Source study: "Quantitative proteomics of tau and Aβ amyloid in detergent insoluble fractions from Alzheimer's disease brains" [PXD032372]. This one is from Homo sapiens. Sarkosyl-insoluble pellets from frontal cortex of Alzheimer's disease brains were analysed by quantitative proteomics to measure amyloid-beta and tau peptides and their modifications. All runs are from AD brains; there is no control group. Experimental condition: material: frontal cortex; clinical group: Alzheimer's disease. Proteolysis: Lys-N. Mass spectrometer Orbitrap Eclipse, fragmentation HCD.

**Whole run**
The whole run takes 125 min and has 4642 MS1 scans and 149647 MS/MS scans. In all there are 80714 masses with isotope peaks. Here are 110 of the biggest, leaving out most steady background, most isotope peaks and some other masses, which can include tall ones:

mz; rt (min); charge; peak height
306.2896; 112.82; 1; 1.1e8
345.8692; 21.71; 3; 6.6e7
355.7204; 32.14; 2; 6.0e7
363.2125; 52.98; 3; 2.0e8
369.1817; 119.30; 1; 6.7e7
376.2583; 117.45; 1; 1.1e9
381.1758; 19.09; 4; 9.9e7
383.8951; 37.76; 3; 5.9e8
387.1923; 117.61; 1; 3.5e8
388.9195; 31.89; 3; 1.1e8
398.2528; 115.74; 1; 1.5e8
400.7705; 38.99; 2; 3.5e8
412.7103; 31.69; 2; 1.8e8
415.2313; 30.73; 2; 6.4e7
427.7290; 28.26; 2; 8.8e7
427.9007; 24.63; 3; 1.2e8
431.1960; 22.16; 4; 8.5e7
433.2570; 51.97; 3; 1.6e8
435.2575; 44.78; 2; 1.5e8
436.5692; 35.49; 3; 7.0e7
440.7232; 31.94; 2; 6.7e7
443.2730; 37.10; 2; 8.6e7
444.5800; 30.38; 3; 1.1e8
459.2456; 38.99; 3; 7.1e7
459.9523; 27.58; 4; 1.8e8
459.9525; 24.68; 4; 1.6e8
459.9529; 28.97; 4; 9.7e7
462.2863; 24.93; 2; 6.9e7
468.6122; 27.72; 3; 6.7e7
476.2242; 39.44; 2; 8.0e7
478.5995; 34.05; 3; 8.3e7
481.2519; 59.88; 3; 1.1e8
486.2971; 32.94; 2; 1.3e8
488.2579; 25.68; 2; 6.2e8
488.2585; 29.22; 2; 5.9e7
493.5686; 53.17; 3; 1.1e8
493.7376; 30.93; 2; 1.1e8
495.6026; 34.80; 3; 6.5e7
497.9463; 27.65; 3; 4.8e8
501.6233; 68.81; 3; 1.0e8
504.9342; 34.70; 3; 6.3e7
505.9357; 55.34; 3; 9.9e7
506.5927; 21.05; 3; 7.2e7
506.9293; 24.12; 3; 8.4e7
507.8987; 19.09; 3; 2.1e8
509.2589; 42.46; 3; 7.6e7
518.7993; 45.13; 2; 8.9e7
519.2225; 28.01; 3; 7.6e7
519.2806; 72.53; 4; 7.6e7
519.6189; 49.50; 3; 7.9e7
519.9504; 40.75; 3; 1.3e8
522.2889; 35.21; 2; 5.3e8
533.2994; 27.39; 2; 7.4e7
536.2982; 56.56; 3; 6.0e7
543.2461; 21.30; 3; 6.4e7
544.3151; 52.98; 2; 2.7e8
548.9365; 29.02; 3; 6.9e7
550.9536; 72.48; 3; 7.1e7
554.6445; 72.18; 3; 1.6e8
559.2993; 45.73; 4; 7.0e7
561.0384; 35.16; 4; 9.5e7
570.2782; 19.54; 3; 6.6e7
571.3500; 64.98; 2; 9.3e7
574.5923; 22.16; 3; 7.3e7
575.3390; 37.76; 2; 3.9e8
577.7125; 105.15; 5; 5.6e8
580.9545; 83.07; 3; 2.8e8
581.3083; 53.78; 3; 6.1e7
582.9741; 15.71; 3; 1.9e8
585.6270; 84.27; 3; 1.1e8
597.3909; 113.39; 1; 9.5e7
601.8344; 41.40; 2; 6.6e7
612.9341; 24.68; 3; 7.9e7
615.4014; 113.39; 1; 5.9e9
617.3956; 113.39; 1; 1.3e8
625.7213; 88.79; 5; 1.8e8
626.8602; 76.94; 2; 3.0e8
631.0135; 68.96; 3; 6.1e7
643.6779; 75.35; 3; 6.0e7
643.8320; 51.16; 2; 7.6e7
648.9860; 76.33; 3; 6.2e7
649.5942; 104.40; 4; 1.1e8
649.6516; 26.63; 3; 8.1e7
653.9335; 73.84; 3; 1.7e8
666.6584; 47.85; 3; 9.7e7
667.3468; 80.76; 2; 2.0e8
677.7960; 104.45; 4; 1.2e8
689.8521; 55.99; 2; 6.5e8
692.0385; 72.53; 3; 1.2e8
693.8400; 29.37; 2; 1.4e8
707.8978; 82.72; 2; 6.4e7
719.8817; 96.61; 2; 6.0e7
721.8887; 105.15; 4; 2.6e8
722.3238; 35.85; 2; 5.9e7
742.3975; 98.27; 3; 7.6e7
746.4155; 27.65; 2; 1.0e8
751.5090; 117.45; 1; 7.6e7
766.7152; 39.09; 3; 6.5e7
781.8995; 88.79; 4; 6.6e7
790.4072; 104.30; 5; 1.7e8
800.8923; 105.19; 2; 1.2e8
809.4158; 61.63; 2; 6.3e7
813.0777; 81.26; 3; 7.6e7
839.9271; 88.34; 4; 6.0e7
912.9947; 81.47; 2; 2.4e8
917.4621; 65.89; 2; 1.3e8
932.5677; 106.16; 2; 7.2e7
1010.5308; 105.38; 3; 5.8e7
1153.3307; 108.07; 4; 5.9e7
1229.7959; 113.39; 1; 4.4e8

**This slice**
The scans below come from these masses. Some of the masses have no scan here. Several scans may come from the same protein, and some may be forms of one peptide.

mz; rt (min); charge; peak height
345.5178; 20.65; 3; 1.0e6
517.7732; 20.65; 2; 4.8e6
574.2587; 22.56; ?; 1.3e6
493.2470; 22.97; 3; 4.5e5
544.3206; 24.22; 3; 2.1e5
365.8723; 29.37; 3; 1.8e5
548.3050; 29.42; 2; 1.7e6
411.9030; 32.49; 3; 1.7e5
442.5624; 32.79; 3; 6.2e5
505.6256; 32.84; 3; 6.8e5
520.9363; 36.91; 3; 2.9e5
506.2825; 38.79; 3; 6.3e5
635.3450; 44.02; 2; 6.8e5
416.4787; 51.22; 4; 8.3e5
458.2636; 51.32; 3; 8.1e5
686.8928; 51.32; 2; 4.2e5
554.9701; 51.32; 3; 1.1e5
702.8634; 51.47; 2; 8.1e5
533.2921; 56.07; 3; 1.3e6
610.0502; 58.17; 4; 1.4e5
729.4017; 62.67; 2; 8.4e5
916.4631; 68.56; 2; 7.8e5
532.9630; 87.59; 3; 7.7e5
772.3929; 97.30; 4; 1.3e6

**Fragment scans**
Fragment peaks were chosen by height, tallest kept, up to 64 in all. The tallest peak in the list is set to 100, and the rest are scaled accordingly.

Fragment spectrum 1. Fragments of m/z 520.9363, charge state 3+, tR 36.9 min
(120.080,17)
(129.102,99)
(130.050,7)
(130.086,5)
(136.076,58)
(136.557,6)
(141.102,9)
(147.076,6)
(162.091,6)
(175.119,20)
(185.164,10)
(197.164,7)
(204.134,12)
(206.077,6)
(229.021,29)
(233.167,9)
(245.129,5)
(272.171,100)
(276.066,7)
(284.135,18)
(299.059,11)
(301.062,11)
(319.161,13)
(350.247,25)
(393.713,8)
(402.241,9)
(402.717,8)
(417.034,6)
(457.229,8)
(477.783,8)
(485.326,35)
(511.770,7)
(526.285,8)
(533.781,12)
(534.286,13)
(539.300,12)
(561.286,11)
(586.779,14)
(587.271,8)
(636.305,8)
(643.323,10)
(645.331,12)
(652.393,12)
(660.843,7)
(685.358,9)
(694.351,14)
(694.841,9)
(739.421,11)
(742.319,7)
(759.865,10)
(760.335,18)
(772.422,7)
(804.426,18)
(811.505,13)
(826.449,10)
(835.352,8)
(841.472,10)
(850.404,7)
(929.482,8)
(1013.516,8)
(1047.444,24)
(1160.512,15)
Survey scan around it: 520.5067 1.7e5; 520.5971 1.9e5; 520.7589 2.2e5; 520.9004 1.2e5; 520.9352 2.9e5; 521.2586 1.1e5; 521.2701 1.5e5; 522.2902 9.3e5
Ions assigned:
120.080  F immonium
175.119  y1
402.241  y3
539.300  y4
586.779  y10++
643.323  y11++
652.393  y5
739.421  y6
826.449  y7
Best hit: KFIC[Carbamidomethyl]DASSLHQVR (very likely)
From: Translational activator of cytochrome c oxidase 1 (TACO1, Q9BSH4)

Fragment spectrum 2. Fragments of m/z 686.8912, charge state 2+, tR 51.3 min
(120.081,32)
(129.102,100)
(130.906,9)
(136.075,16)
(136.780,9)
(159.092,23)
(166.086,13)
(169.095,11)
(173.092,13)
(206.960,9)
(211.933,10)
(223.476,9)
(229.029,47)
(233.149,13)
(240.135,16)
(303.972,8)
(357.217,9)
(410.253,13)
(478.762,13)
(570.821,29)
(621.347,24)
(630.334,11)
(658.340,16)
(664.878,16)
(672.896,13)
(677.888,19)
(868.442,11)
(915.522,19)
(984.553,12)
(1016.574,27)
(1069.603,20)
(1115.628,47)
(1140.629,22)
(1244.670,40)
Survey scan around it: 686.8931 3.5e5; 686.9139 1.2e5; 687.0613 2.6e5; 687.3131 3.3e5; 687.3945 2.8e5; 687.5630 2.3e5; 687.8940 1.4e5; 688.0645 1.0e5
Ions assigned:
173.092  internal TA
233.149  y2
240.135  b2-H2O
357.217  b3
478.762  b9++
570.821  b11++
621.347  b12++
677.888  precursor-H2O++
868.442  b8-NH3
915.522  y9
1016.574  y10
1069.603  b10
1115.628  y11
1140.629  b11
1244.670  y12
Best hit: KEVTAAREALATL (near certain)
From: Pre-mRNA-processing factor 19 (PRPF19, Q9UMS4)

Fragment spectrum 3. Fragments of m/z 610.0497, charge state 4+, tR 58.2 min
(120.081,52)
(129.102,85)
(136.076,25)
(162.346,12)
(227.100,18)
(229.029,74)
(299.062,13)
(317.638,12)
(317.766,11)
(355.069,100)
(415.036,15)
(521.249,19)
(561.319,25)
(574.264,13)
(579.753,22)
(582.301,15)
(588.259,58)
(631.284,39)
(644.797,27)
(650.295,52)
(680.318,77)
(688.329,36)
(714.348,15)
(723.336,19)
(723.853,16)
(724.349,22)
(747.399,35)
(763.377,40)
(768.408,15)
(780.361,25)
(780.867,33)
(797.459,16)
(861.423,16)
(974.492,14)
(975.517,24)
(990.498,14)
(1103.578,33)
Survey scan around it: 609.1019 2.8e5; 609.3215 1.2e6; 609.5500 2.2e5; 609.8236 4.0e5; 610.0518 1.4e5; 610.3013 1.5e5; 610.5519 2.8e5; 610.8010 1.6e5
Ions assigned:
521.249  y4
574.264  b11++
631.284  b12++
650.295  y5
714.348  b14-H2O++
723.336  b14++
763.377  y6
780.361  b15++
780.867  b15++ M+1
990.498  y8
Best hit: KEGGPNPEHNSNLANILEVC[Carbamidomethyl]RS as its M+2 isotope (very likely)
From: Translational activator of cytochrome c oxidase 1 (TACO1, Q9BSH4)

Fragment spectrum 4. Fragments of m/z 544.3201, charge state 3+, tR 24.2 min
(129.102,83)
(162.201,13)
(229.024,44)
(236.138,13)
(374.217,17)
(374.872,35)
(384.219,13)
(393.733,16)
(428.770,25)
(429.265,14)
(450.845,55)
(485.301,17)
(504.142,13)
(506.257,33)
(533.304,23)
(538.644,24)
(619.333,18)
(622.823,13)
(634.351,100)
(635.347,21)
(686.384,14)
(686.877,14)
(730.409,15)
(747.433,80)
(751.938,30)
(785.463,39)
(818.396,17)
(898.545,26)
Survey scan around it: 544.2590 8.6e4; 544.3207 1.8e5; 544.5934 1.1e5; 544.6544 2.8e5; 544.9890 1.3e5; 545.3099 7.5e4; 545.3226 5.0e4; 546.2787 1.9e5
Ions assigned:
129.102  y1-H2O
374.217  y6++
384.219  b7-H2O++
533.304  y4
538.644  precursor-NH3+++
634.351  y5
686.384  y12-H2O++
686.877  y12-NH3++
730.409  y6-NH3
747.433  y6
751.938  y13++
785.463  b7
Best hit: KLQDKATVLTTERK (very likely)
From: Pre-mRNA-processing factor 19 (PRPF19, Q9UMS4)

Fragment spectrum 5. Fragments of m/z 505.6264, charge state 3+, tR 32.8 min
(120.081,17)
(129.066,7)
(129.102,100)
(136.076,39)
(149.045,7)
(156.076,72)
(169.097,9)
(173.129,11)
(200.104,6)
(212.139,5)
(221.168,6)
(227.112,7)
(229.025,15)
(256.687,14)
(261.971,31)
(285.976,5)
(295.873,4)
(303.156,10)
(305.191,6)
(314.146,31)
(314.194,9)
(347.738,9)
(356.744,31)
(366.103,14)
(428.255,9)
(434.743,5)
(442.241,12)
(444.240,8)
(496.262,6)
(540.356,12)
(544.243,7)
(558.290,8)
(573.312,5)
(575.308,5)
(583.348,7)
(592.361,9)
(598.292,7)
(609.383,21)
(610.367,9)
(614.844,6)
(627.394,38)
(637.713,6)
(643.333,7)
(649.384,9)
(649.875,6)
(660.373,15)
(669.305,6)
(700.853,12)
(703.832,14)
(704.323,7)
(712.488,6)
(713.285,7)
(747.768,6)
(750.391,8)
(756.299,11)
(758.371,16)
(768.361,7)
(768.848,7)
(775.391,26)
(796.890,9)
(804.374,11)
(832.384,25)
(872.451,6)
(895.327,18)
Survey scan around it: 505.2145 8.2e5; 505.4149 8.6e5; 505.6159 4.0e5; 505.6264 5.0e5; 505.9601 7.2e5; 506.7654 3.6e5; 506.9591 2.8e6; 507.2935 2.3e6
Ions assigned:
200.104  y2-H2O
305.191  b6-H2O++
314.146  y3-H2O
314.194  b6++
428.255  b8++
540.356  b5
583.348  b11-H2O++
592.361  b11++
609.383  b6-H2O
610.367  b6-NH3
627.394  b6
643.333  y6-NH3
649.384  b12++
660.373  y6
758.371  y7-NH3
775.391  y7
Best hit: KRALASIDSKLNQA (very likely)
From: Vinculin (VCL, P18206)

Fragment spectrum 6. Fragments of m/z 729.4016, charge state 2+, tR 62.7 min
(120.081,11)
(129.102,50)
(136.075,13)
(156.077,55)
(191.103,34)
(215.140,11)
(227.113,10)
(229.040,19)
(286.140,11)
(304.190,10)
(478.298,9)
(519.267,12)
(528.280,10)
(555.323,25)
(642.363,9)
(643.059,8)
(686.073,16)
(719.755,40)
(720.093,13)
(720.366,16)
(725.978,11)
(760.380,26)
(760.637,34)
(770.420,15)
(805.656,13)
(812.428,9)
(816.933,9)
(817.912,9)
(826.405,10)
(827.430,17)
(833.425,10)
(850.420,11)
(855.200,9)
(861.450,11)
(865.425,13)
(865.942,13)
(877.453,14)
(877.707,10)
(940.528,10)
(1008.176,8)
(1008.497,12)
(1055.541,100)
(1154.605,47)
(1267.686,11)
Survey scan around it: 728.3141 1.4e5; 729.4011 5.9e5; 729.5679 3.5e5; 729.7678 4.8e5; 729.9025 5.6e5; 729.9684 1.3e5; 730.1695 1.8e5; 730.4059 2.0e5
Ions assigned:
191.103  y2
286.140  internal GLD
304.190  y3
519.267  b10-H2O++
528.280  b10++
555.323  b5
642.363  b6
770.420  b7
827.430  b8
940.528  b9
1055.541  b10
1154.605  b11
1267.686  b12
Best hit: KAQQVSQGLDVLTA (near certain)
From: Vinculin (VCL, P18206)

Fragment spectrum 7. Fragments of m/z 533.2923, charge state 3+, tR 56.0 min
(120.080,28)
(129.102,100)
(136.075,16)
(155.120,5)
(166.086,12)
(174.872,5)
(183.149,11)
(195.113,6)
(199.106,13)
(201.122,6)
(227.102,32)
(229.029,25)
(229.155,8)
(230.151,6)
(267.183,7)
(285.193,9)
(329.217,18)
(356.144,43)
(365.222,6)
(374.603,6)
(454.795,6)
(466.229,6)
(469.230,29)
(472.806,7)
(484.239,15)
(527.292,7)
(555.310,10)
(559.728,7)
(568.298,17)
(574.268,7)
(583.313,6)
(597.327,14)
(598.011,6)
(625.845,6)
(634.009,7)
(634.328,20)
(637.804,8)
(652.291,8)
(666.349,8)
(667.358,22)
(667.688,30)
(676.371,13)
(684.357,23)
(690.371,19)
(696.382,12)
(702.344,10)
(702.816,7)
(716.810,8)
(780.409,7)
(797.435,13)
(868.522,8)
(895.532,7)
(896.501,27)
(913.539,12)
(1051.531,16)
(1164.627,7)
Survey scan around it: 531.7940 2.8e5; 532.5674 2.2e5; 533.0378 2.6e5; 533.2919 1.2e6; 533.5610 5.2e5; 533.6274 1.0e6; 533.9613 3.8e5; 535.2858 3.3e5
Ions assigned:
201.122  y2-H2O
230.151  b2
329.217  b3
527.292  precursor-H2O+++
555.310  b5
574.268  y5
625.845  b11++
666.349  b6-H2O
684.357  b6
690.371  b12++
780.409  b7-NH3
797.435  b7
896.501  b8
Best hit: KTVPEELVKPEELS (near certain)
From: Pre-mRNA-processing factor 19 (PRPF19, Q9UMS4)

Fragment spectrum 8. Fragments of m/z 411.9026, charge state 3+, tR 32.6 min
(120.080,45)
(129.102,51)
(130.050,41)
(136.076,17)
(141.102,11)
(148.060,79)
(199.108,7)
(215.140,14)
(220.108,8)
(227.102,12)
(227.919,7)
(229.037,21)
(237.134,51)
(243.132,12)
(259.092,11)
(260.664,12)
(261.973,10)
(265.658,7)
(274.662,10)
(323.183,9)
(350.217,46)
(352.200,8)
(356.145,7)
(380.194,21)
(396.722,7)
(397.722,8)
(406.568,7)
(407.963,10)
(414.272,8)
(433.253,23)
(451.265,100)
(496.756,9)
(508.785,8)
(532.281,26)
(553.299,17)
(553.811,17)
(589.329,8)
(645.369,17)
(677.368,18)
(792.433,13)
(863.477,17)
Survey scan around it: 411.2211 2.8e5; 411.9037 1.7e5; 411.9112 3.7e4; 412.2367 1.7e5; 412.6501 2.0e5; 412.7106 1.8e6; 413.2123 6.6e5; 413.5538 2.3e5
Ions assigned:
120.080  F immonium
323.183  y6++
396.722  y7++
496.756  y9++
532.281  y5
553.299  y10++
589.329  b5
645.369  y6
792.433  y7
863.477  y8
Best hit: KLEAFLGRKGD (near certain)
From: Sentrin-specific protease 8 (SENP8, Q96LD8)

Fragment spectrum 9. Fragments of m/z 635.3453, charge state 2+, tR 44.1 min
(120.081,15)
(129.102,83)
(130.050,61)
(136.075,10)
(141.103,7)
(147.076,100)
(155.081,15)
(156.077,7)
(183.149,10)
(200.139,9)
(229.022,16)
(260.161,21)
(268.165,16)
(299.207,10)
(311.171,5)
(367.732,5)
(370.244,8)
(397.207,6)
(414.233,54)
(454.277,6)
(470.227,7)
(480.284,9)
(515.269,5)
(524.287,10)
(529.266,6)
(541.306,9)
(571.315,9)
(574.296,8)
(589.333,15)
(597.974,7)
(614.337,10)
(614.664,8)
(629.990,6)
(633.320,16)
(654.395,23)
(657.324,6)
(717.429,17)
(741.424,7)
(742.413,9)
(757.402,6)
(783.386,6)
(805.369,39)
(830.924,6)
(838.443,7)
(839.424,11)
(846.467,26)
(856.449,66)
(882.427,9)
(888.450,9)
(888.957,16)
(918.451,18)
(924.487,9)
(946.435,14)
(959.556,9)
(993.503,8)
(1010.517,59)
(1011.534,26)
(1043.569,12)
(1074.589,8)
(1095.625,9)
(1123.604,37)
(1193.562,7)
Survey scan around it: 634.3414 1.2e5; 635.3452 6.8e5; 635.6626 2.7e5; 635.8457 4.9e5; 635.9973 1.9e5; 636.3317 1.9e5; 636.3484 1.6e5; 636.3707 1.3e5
Ions assigned:
130.050  y1-NH3
147.076  y1
155.081  internal PG
200.139  b2
260.161  y2
268.165  internal PGL
299.207  b3
370.244  b4
397.207  y4-NH3
414.233  y4
524.287  b6-NH3
529.266  y5
541.306  b6
654.395  b7
741.424  b8
838.443  b9-H2O
839.424  b9-NH3
856.449  b9
882.427  y9-H2O
993.503  b11-NH3
1010.517  b11
1123.604  b12
Best hit: KAVAGNISDPGLQ (near certain)
From: Vinculin (VCL, P18206)

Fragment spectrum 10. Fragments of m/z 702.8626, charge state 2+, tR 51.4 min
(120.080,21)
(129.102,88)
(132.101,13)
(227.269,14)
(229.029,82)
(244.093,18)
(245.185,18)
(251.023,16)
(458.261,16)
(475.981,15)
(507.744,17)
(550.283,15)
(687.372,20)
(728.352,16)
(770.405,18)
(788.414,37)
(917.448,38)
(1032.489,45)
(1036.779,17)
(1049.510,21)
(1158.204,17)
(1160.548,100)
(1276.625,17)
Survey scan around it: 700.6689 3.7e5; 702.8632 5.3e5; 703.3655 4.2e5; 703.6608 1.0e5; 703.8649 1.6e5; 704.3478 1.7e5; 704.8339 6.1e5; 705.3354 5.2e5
Ions assigned:
132.101  y1
244.093  internal DQ
245.185  y2
458.261  b4
507.744  b9-H2O++
687.372  b6
770.405  b7-H2O
788.414  b7
917.448  b8
1032.489  b9
1160.548  b10
1276.625  y11
Best hit: KETVQTTEDQIL (near certain)
From: Vinculin (VCL, P18206)

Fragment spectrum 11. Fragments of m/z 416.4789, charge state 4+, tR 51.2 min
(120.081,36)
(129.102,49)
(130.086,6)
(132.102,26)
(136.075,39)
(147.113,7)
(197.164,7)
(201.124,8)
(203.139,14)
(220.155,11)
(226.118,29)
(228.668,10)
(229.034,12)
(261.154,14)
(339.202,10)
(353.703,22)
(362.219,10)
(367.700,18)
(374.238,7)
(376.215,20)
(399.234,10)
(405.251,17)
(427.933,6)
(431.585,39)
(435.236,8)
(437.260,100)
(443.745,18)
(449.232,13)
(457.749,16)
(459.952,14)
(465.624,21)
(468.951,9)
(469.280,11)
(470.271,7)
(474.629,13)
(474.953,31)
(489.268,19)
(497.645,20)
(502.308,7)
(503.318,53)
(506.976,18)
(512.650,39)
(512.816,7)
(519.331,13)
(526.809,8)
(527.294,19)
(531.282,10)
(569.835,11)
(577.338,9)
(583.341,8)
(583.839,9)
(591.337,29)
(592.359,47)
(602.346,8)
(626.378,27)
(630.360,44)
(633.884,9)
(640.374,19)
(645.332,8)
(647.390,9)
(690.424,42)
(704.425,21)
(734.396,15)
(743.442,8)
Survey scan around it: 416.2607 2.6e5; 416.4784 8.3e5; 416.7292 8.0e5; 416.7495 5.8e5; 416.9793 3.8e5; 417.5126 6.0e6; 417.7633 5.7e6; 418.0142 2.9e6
Ions assigned:
120.081  F immonium
129.102  y1-H2O
130.086  y1-NH3
136.075  Y immonium
147.113  y1
226.118  b2-H2O
261.154  y2
367.700  b6-NH3++
374.238  y3
376.215  b6++
449.232  b7-NH3++
457.749  b7++
489.268  y4
531.282  b8++
602.346  y5
645.332  b10++
734.396  b6-NH3
Best hit: KDRITHYFIDLNK (near certain)
From: Phytanoyl-CoA hydroxylase-interacting protein-like (PHYHIPL, Q96FC7)

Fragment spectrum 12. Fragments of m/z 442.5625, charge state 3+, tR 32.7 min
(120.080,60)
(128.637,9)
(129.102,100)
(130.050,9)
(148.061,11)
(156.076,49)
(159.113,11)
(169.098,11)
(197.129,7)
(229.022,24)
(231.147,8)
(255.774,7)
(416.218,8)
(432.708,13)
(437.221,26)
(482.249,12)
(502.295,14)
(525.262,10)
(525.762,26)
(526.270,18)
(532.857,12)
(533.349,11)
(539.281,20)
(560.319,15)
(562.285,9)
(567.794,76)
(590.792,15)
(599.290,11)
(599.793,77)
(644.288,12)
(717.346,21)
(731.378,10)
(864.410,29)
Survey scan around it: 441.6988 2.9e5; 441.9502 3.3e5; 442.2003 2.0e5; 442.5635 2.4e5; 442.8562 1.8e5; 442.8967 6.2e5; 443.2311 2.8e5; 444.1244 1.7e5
Ions assigned:
120.080  F immonium
156.076  y1
432.708  y6++
482.249  y7++
525.762  y8++
599.290  y9++
717.346  y5
864.410  y6
Best hit: KFSVFYRNQH (near certain)
From: Phytanoyl-CoA hydroxylase-interacting protein-like (PHYHIPL, Q96FC7)

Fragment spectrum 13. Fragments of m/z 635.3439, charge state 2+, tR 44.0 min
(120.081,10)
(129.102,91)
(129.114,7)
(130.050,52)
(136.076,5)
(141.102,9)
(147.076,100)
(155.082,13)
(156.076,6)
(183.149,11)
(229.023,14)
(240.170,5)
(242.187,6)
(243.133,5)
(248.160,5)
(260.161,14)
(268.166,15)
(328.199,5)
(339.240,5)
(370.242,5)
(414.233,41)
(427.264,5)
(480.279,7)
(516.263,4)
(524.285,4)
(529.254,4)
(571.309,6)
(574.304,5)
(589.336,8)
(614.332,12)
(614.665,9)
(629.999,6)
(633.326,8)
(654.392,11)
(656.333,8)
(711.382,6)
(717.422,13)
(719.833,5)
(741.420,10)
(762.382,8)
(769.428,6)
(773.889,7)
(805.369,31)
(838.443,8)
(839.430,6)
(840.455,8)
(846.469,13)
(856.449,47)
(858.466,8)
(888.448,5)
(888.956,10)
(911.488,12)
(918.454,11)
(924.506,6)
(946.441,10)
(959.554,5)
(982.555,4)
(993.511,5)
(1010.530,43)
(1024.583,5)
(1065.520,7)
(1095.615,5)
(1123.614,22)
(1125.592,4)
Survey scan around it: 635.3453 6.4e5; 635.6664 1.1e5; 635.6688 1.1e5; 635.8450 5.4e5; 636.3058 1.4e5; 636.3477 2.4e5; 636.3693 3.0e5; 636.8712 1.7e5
The same precursor as scan 9 and at about the same time. Recurring here: scan 9's b8, b9, b11, b12, y1, y2, y4 and y5.
Ions assigned:
130.050  y1-NH3
147.076  y1
155.082  internal PG
243.133  y2-NH3
260.161  y2
268.166  internal PGL
370.242  b4
414.233  y4
427.264  b5
524.285  b6-NH3
529.254  y5
654.392  b7
741.420  b8
838.443  b9-H2O
839.430  b9-NH3
856.449  b9
993.511  b11-NH3
1010.530  b11
1095.615  a12
1123.614  b12
Best hit: KAVAGNISDPGLQ (near certain)
From: Vinculin (VCL, P18206)
Likely co-fragmented peptide: KAQM[Oxidation]VQEDLEKTRAEL (3+, m/z 635.66): b3 328.199, b5 574.304, y6 717.422, y7 846.469, y8 959.554

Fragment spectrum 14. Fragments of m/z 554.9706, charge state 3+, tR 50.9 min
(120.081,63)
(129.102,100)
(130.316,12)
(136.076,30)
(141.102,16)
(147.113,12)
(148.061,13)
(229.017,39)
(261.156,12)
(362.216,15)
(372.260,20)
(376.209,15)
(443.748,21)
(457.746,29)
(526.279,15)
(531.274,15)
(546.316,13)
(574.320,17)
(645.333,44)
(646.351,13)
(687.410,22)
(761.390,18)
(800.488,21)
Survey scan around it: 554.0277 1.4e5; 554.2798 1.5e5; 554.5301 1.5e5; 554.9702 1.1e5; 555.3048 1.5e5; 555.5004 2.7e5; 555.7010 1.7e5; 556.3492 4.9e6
The same neutral mass as scan 11, in a different charge state and at about the same time. The peaks in common include that scan's b6++, b7++, b8++, b10++, y1 and y2.
Ions assigned:
120.081  F immonium
129.102  y1-H2O
136.076  Y immonium
147.113  y1
261.156  y2
376.209  b6++
457.746  b7++
531.274  b8++
645.333  b10++
Best hit: KDRITHYFIDLNK (near certain)
From: Phytanoyl-CoA hydroxylase-interacting protein-like (PHYHIPL, Q96FC7)

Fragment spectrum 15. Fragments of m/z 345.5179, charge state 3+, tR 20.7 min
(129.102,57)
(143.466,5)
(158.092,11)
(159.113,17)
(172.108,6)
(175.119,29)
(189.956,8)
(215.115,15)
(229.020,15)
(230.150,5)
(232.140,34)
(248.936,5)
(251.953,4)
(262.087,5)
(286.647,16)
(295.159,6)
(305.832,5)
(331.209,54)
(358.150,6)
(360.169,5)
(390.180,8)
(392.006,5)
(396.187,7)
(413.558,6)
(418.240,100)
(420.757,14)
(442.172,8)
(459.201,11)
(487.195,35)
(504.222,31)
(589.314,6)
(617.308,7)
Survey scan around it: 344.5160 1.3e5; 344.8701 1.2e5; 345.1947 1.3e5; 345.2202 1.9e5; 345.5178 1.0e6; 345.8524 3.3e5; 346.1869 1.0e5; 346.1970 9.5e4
Ions assigned:
158.092  y1-NH3
175.119  y1
215.115  y2-NH3
230.150  b2
232.140  y2
262.087  internal TC[Carbamidomethyl]
331.209  y3
390.180  b3
418.240  y4
487.195  b4-NH3
504.222  b4
589.314  a5
617.308  b5
Best hit: KTC[Carbamidomethyl]NISVGR (near certain)
From: Phytanoyl-CoA hydroxylase-interacting protein-like (PHYHIPL, Q96FC7) (or a close relative)

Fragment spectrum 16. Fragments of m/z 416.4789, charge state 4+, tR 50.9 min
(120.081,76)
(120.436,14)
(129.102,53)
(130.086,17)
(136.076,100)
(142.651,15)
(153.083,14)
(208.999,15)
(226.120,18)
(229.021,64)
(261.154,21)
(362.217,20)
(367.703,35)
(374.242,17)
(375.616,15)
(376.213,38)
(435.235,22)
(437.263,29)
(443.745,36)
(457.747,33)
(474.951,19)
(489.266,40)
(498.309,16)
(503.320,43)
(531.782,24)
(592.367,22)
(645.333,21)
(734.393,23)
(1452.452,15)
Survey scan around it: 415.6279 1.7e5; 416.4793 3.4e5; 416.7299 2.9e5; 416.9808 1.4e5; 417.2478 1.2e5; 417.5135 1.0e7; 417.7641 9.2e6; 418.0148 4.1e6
The same precursor as scan 11 and at about the same time. Shared peaks include that scan's b6++, b7++, b10++, y2, y3 and y4.
Ions assigned:
120.081  F immonium
129.102  y1-H2O
130.086  y1-NH3
136.076  Y immonium
226.120  b2-H2O
261.154  y2
367.703  b6-NH3++
374.242  y3
376.213  b6++
457.747  b7++
489.266  y4
645.333  b10++
734.393  b6-NH3
Best hit: KDRITHYFIDLNK (very likely)
From: Phytanoyl-CoA hydroxylase-interacting protein-like (PHYHIPL, Q96FC7)

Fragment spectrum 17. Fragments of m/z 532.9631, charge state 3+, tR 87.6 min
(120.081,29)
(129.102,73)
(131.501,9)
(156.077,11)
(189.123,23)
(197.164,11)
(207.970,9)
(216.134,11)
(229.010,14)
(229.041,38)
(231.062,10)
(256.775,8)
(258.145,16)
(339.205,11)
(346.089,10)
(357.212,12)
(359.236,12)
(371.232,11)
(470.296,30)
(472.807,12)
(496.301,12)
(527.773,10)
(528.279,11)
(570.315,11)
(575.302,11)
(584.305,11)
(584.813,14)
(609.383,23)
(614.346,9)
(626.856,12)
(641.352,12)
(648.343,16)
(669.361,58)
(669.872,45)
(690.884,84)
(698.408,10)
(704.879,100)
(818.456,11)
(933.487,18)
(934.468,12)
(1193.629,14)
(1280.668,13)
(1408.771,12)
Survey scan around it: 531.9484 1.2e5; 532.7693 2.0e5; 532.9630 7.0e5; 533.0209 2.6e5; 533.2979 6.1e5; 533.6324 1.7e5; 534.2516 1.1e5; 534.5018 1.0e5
Ions assigned:
120.081  F immonium
189.123  y2
216.134  b2
527.773  b9++
528.279  b9++ M+1
575.302  b10-H2O++
584.305  b10++
669.361  b12++
704.879  b13++
1408.771  b13
Best hit: KSFLDSGYRILGAVA (very likely)
From: Vinculin (VCL, P18206)

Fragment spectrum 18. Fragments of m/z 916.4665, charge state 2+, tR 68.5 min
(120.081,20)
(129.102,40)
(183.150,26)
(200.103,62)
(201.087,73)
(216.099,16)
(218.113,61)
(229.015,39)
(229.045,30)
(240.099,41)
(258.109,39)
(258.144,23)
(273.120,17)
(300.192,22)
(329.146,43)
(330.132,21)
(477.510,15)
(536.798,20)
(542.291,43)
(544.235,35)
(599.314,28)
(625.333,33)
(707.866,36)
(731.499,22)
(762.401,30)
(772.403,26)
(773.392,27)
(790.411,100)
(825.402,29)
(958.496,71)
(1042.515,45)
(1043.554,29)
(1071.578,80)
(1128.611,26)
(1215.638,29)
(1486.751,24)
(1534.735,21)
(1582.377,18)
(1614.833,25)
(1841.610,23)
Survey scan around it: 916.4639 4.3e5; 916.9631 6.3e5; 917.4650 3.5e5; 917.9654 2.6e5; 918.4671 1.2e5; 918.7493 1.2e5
Ions assigned:
120.081  F immonium
200.103  y2-H2O
201.087  y2-NH3
216.099  internal SQ
218.113  y2
240.099  internal EQ-H2O
258.109  internal EQ
258.144  b2
273.120  internal GSQ
329.146  y3-H2O
330.132  y3-NH3
542.291  b5
599.314  b12-H2O++
625.333  b6-H2O
707.866  b14++
772.403  b7-H2O
773.392  b7-NH3
790.411  b7
958.496  b9
1042.515  y11
1071.578  b10
1128.611  b11
1215.638  b12
1614.833  b16
Best hit: KEQGVTFPAIGSQAAEQA (near certain)
From: Signal transducing adapter molecule 1 (STAM, Q92783)

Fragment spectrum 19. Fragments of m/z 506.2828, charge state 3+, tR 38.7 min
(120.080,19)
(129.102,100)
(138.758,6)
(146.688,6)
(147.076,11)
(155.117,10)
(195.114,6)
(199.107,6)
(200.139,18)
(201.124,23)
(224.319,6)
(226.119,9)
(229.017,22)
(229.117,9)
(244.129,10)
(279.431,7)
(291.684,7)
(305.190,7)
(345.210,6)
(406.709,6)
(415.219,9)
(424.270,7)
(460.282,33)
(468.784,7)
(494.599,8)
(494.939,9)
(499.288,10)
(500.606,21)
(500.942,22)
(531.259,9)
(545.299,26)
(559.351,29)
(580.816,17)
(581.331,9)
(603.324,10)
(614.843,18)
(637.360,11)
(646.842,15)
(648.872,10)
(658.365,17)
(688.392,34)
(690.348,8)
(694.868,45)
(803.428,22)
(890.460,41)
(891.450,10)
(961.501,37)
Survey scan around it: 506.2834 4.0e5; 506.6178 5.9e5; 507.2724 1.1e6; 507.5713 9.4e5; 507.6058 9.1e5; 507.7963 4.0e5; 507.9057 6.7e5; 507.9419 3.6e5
Ions assigned:
200.139  internal AK
201.124  internal VT
226.119  b2-H2O
229.117  internal DI
244.129  b2
305.190  b6-H2O++
406.709  b8-NH3++
415.219  b8++
460.282  y4
500.606  precursor-NH3+++
500.942  precursor-NH3+++ M+1
545.299  y10++
559.351  y5
580.816  y11++
637.360  y12++
688.392  y6
694.868  y13++
803.428  y7
890.460  y8
961.501  y9
Best hit: KDIAKASDEVTRLA (near certain)
From: Vinculin (VCL, P18206)

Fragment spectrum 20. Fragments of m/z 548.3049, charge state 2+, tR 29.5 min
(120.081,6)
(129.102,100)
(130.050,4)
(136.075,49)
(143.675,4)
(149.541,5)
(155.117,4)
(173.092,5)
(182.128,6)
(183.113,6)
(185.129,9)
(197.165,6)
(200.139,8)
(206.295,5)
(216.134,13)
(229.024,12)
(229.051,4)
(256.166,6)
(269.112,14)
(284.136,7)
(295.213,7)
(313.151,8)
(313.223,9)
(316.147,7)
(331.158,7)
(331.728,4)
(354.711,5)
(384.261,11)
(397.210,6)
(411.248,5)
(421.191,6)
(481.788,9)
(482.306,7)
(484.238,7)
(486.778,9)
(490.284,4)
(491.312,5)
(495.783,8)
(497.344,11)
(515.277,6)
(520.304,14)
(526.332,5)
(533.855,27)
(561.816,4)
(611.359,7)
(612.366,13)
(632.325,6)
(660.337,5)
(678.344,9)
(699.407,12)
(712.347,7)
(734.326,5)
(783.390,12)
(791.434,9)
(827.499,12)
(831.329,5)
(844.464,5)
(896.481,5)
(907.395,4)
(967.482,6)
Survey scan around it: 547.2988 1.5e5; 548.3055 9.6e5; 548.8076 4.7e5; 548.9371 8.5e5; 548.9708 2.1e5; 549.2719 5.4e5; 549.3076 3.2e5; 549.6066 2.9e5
Ions assigned:
136.075  Y immonium
182.128  b2-H2O
183.113  b2-NH3
200.139  b2
256.166  internal AIA
269.112  y2
295.213  b3-H2O
313.151  internal DSK-H2O
313.223  b3
316.147  internal IDS
331.158  internal DSK
384.261  b4
397.210  y3
484.238  y4
486.778  b9-H2O++
495.783  b9++
497.344  b5
612.366  b6
699.407  b7
712.347  y6
783.390  y7
827.499  b8
896.481  y8
Best hit: KAIAIDSKYS (near certain)
From: Small glutamine-rich tetratricopeptide repeat-containing protein beta (SGTB, Q96EQ0)

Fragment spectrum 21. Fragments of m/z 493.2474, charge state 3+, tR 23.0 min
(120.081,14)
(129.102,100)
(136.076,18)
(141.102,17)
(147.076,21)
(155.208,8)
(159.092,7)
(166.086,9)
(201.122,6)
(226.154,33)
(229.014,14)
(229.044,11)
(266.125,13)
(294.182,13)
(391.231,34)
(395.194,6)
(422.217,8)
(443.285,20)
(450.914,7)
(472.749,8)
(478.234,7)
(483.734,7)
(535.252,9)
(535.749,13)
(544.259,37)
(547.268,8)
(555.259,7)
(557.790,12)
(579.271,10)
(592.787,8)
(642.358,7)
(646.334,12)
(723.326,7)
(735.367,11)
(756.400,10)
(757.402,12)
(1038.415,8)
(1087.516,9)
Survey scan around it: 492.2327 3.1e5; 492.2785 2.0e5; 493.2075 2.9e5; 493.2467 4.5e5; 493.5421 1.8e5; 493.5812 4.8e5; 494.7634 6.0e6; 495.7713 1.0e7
Ions assigned:
120.081  F immonium
166.086  y1
294.182  y2
391.231  y3
422.217  b7++
478.234  b8-NH3++
535.252  b9-H2O++
535.749  b9-NH3++
544.259  b9++
592.787  b10++
642.358  b5
756.400  b6
1087.516  b9
Best hit: KREVENSEDPKF (near certain)
From: Vinculin (VCL, P18206)

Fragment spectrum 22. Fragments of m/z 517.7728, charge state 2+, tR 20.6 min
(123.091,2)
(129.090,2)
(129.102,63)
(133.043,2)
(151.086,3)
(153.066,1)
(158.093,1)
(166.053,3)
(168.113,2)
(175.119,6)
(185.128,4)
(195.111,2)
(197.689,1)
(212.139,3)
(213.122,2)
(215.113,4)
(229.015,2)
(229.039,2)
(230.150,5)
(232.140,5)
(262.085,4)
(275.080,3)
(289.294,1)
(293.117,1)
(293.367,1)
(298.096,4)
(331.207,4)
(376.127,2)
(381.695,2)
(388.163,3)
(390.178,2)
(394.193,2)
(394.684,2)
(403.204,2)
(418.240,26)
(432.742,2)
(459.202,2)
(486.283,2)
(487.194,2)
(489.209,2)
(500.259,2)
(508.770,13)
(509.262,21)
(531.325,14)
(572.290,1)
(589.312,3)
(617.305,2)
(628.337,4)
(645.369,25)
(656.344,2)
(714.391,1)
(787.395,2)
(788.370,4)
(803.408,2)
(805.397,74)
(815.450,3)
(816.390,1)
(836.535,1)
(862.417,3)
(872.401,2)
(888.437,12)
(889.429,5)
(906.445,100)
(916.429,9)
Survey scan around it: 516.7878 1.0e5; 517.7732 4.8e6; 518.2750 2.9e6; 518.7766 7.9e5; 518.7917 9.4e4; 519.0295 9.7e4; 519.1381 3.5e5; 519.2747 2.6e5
The same neutral mass as scan 15, in a different charge state and at about the same time. Recurring here: scan 15's b2, b3, b5, y1, y2, y3 and y4.
Ions assigned:
133.043  C(cam) immonium
158.093  y1-NH3
175.119  y1
212.139  b2-H2O
213.122  b2-NH3
215.113  y2-NH3
230.150  b2
232.140  y2
262.085  internal TC[Carbamidomethyl]
275.080  internal C[Carbamidomethyl]N
331.207  y3
376.127  internal TC[Carbamidomethyl]N
388.163  internal C[Carbamidomethyl]NI
390.178  b3
394.193  y7-H2O++
394.684  y7-NH3++
403.204  y7++
418.240  y4
487.194  b4-NH3
489.209  internal TC[Carbamidomethyl]NI
508.770  precursor-H2O++
509.262  precursor-NH3++
531.325  y5
589.312  a5
617.305  b5
628.337  y6-NH3
645.369  y6
787.395  y7-H2O
788.370  y7-NH3
803.408  b7
805.397  y7
888.437  y8-H2O
906.445  y8
Best hit: KTC[Carbamidomethyl]NISVGR (near certain)
From: Phytanoyl-CoA hydroxylase-interacting protein-like (PHYHIPL, Q96FC7) (or a close relative)

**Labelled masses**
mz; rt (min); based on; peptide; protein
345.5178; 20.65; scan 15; KTC[Carbamidomethyl]NISVGR; PHYHIPL (or a close relative)
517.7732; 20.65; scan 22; KTC[Carbamidomethyl]NISVGR; PHYHIPL (or a close relative)
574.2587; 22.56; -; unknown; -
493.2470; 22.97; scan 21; KREVENSEDPKF; VCL
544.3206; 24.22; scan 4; KLQDKATVLTTERK; PRPF19
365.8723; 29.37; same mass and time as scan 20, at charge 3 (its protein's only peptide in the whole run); KAIAIDSKYS; SGTB (rests on one peptide)
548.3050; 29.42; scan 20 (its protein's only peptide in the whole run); KAIAIDSKYS; SGTB (rests on one peptide)
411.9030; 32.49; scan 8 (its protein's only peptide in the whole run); KLEAFLGRKGD; SENP8 (rests on one peptide)
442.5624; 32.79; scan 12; KFSVFYRNQH; PHYHIPL
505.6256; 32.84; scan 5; KRALASIDSKLNQA; VCL
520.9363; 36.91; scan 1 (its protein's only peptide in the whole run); KFIC[Carbamidomethyl]DASSLHQVR; TACO1 (rests on one peptide)
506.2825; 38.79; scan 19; KDIAKASDEVTRLA; VCL
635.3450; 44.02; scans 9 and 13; KAVAGNISDPGLQ; VCL
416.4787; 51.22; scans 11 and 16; KDRITHYFIDLNK; PHYHIPL
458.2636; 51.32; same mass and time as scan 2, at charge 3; KEVTAAREALATL; PRPF19
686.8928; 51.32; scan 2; KEVTAAREALATL; PRPF19
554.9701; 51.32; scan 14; KDRITHYFIDLNK; PHYHIPL
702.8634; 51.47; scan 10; KETVQTTEDQIL; VCL
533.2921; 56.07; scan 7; KTVPEELVKPEELS; PRPF19
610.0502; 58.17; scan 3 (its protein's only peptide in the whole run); KEGGPNPEHNSNLANILEVC[Carbamidomethyl]RS as its M+2 isotope; TACO1 (rests on one peptide)
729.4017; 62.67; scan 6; KAQQVSQGLDVLTA; VCL
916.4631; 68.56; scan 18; KEQGVTFPAIGSQAAEQA; STAM
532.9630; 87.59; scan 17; KSFLDSGYRILGAVA; VCL
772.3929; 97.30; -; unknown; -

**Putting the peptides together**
- Scans 1 and 3: 2 peptides of Translational activator of cytochrome c oxidase 1 (TACO1, Q9BSH4). These scans cover residues 93-114 and 231-243 of its 297 residues.
- Scans 2, 4 and 7: 3 peptides of Pre-mRNA-processing factor 19 (PRPF19, Q9UMS4). These scans cover residues 122-134, 175-188 and 192-205 of its 504 residues.
- Scans 5, 6, 9, 10, 13, 17, 19 and 21: 7 peptides of Vinculin (VCL, P18206). These scans cover residues 59-70, 267-280, 352-365, 768-779, 802-829 and 1020-1033 of its 1134 residues.
- Scans 11, 12, 14, 15, 16 and 22: 3 peptides of Phytanoyl-CoA hydroxylase-interacting protein-like (PHYHIPL, Q96FC7). These scans cover residues 77-89, 182-191 and 368-376 of its 376 residues. 1 of the peptides could also come from a close relative.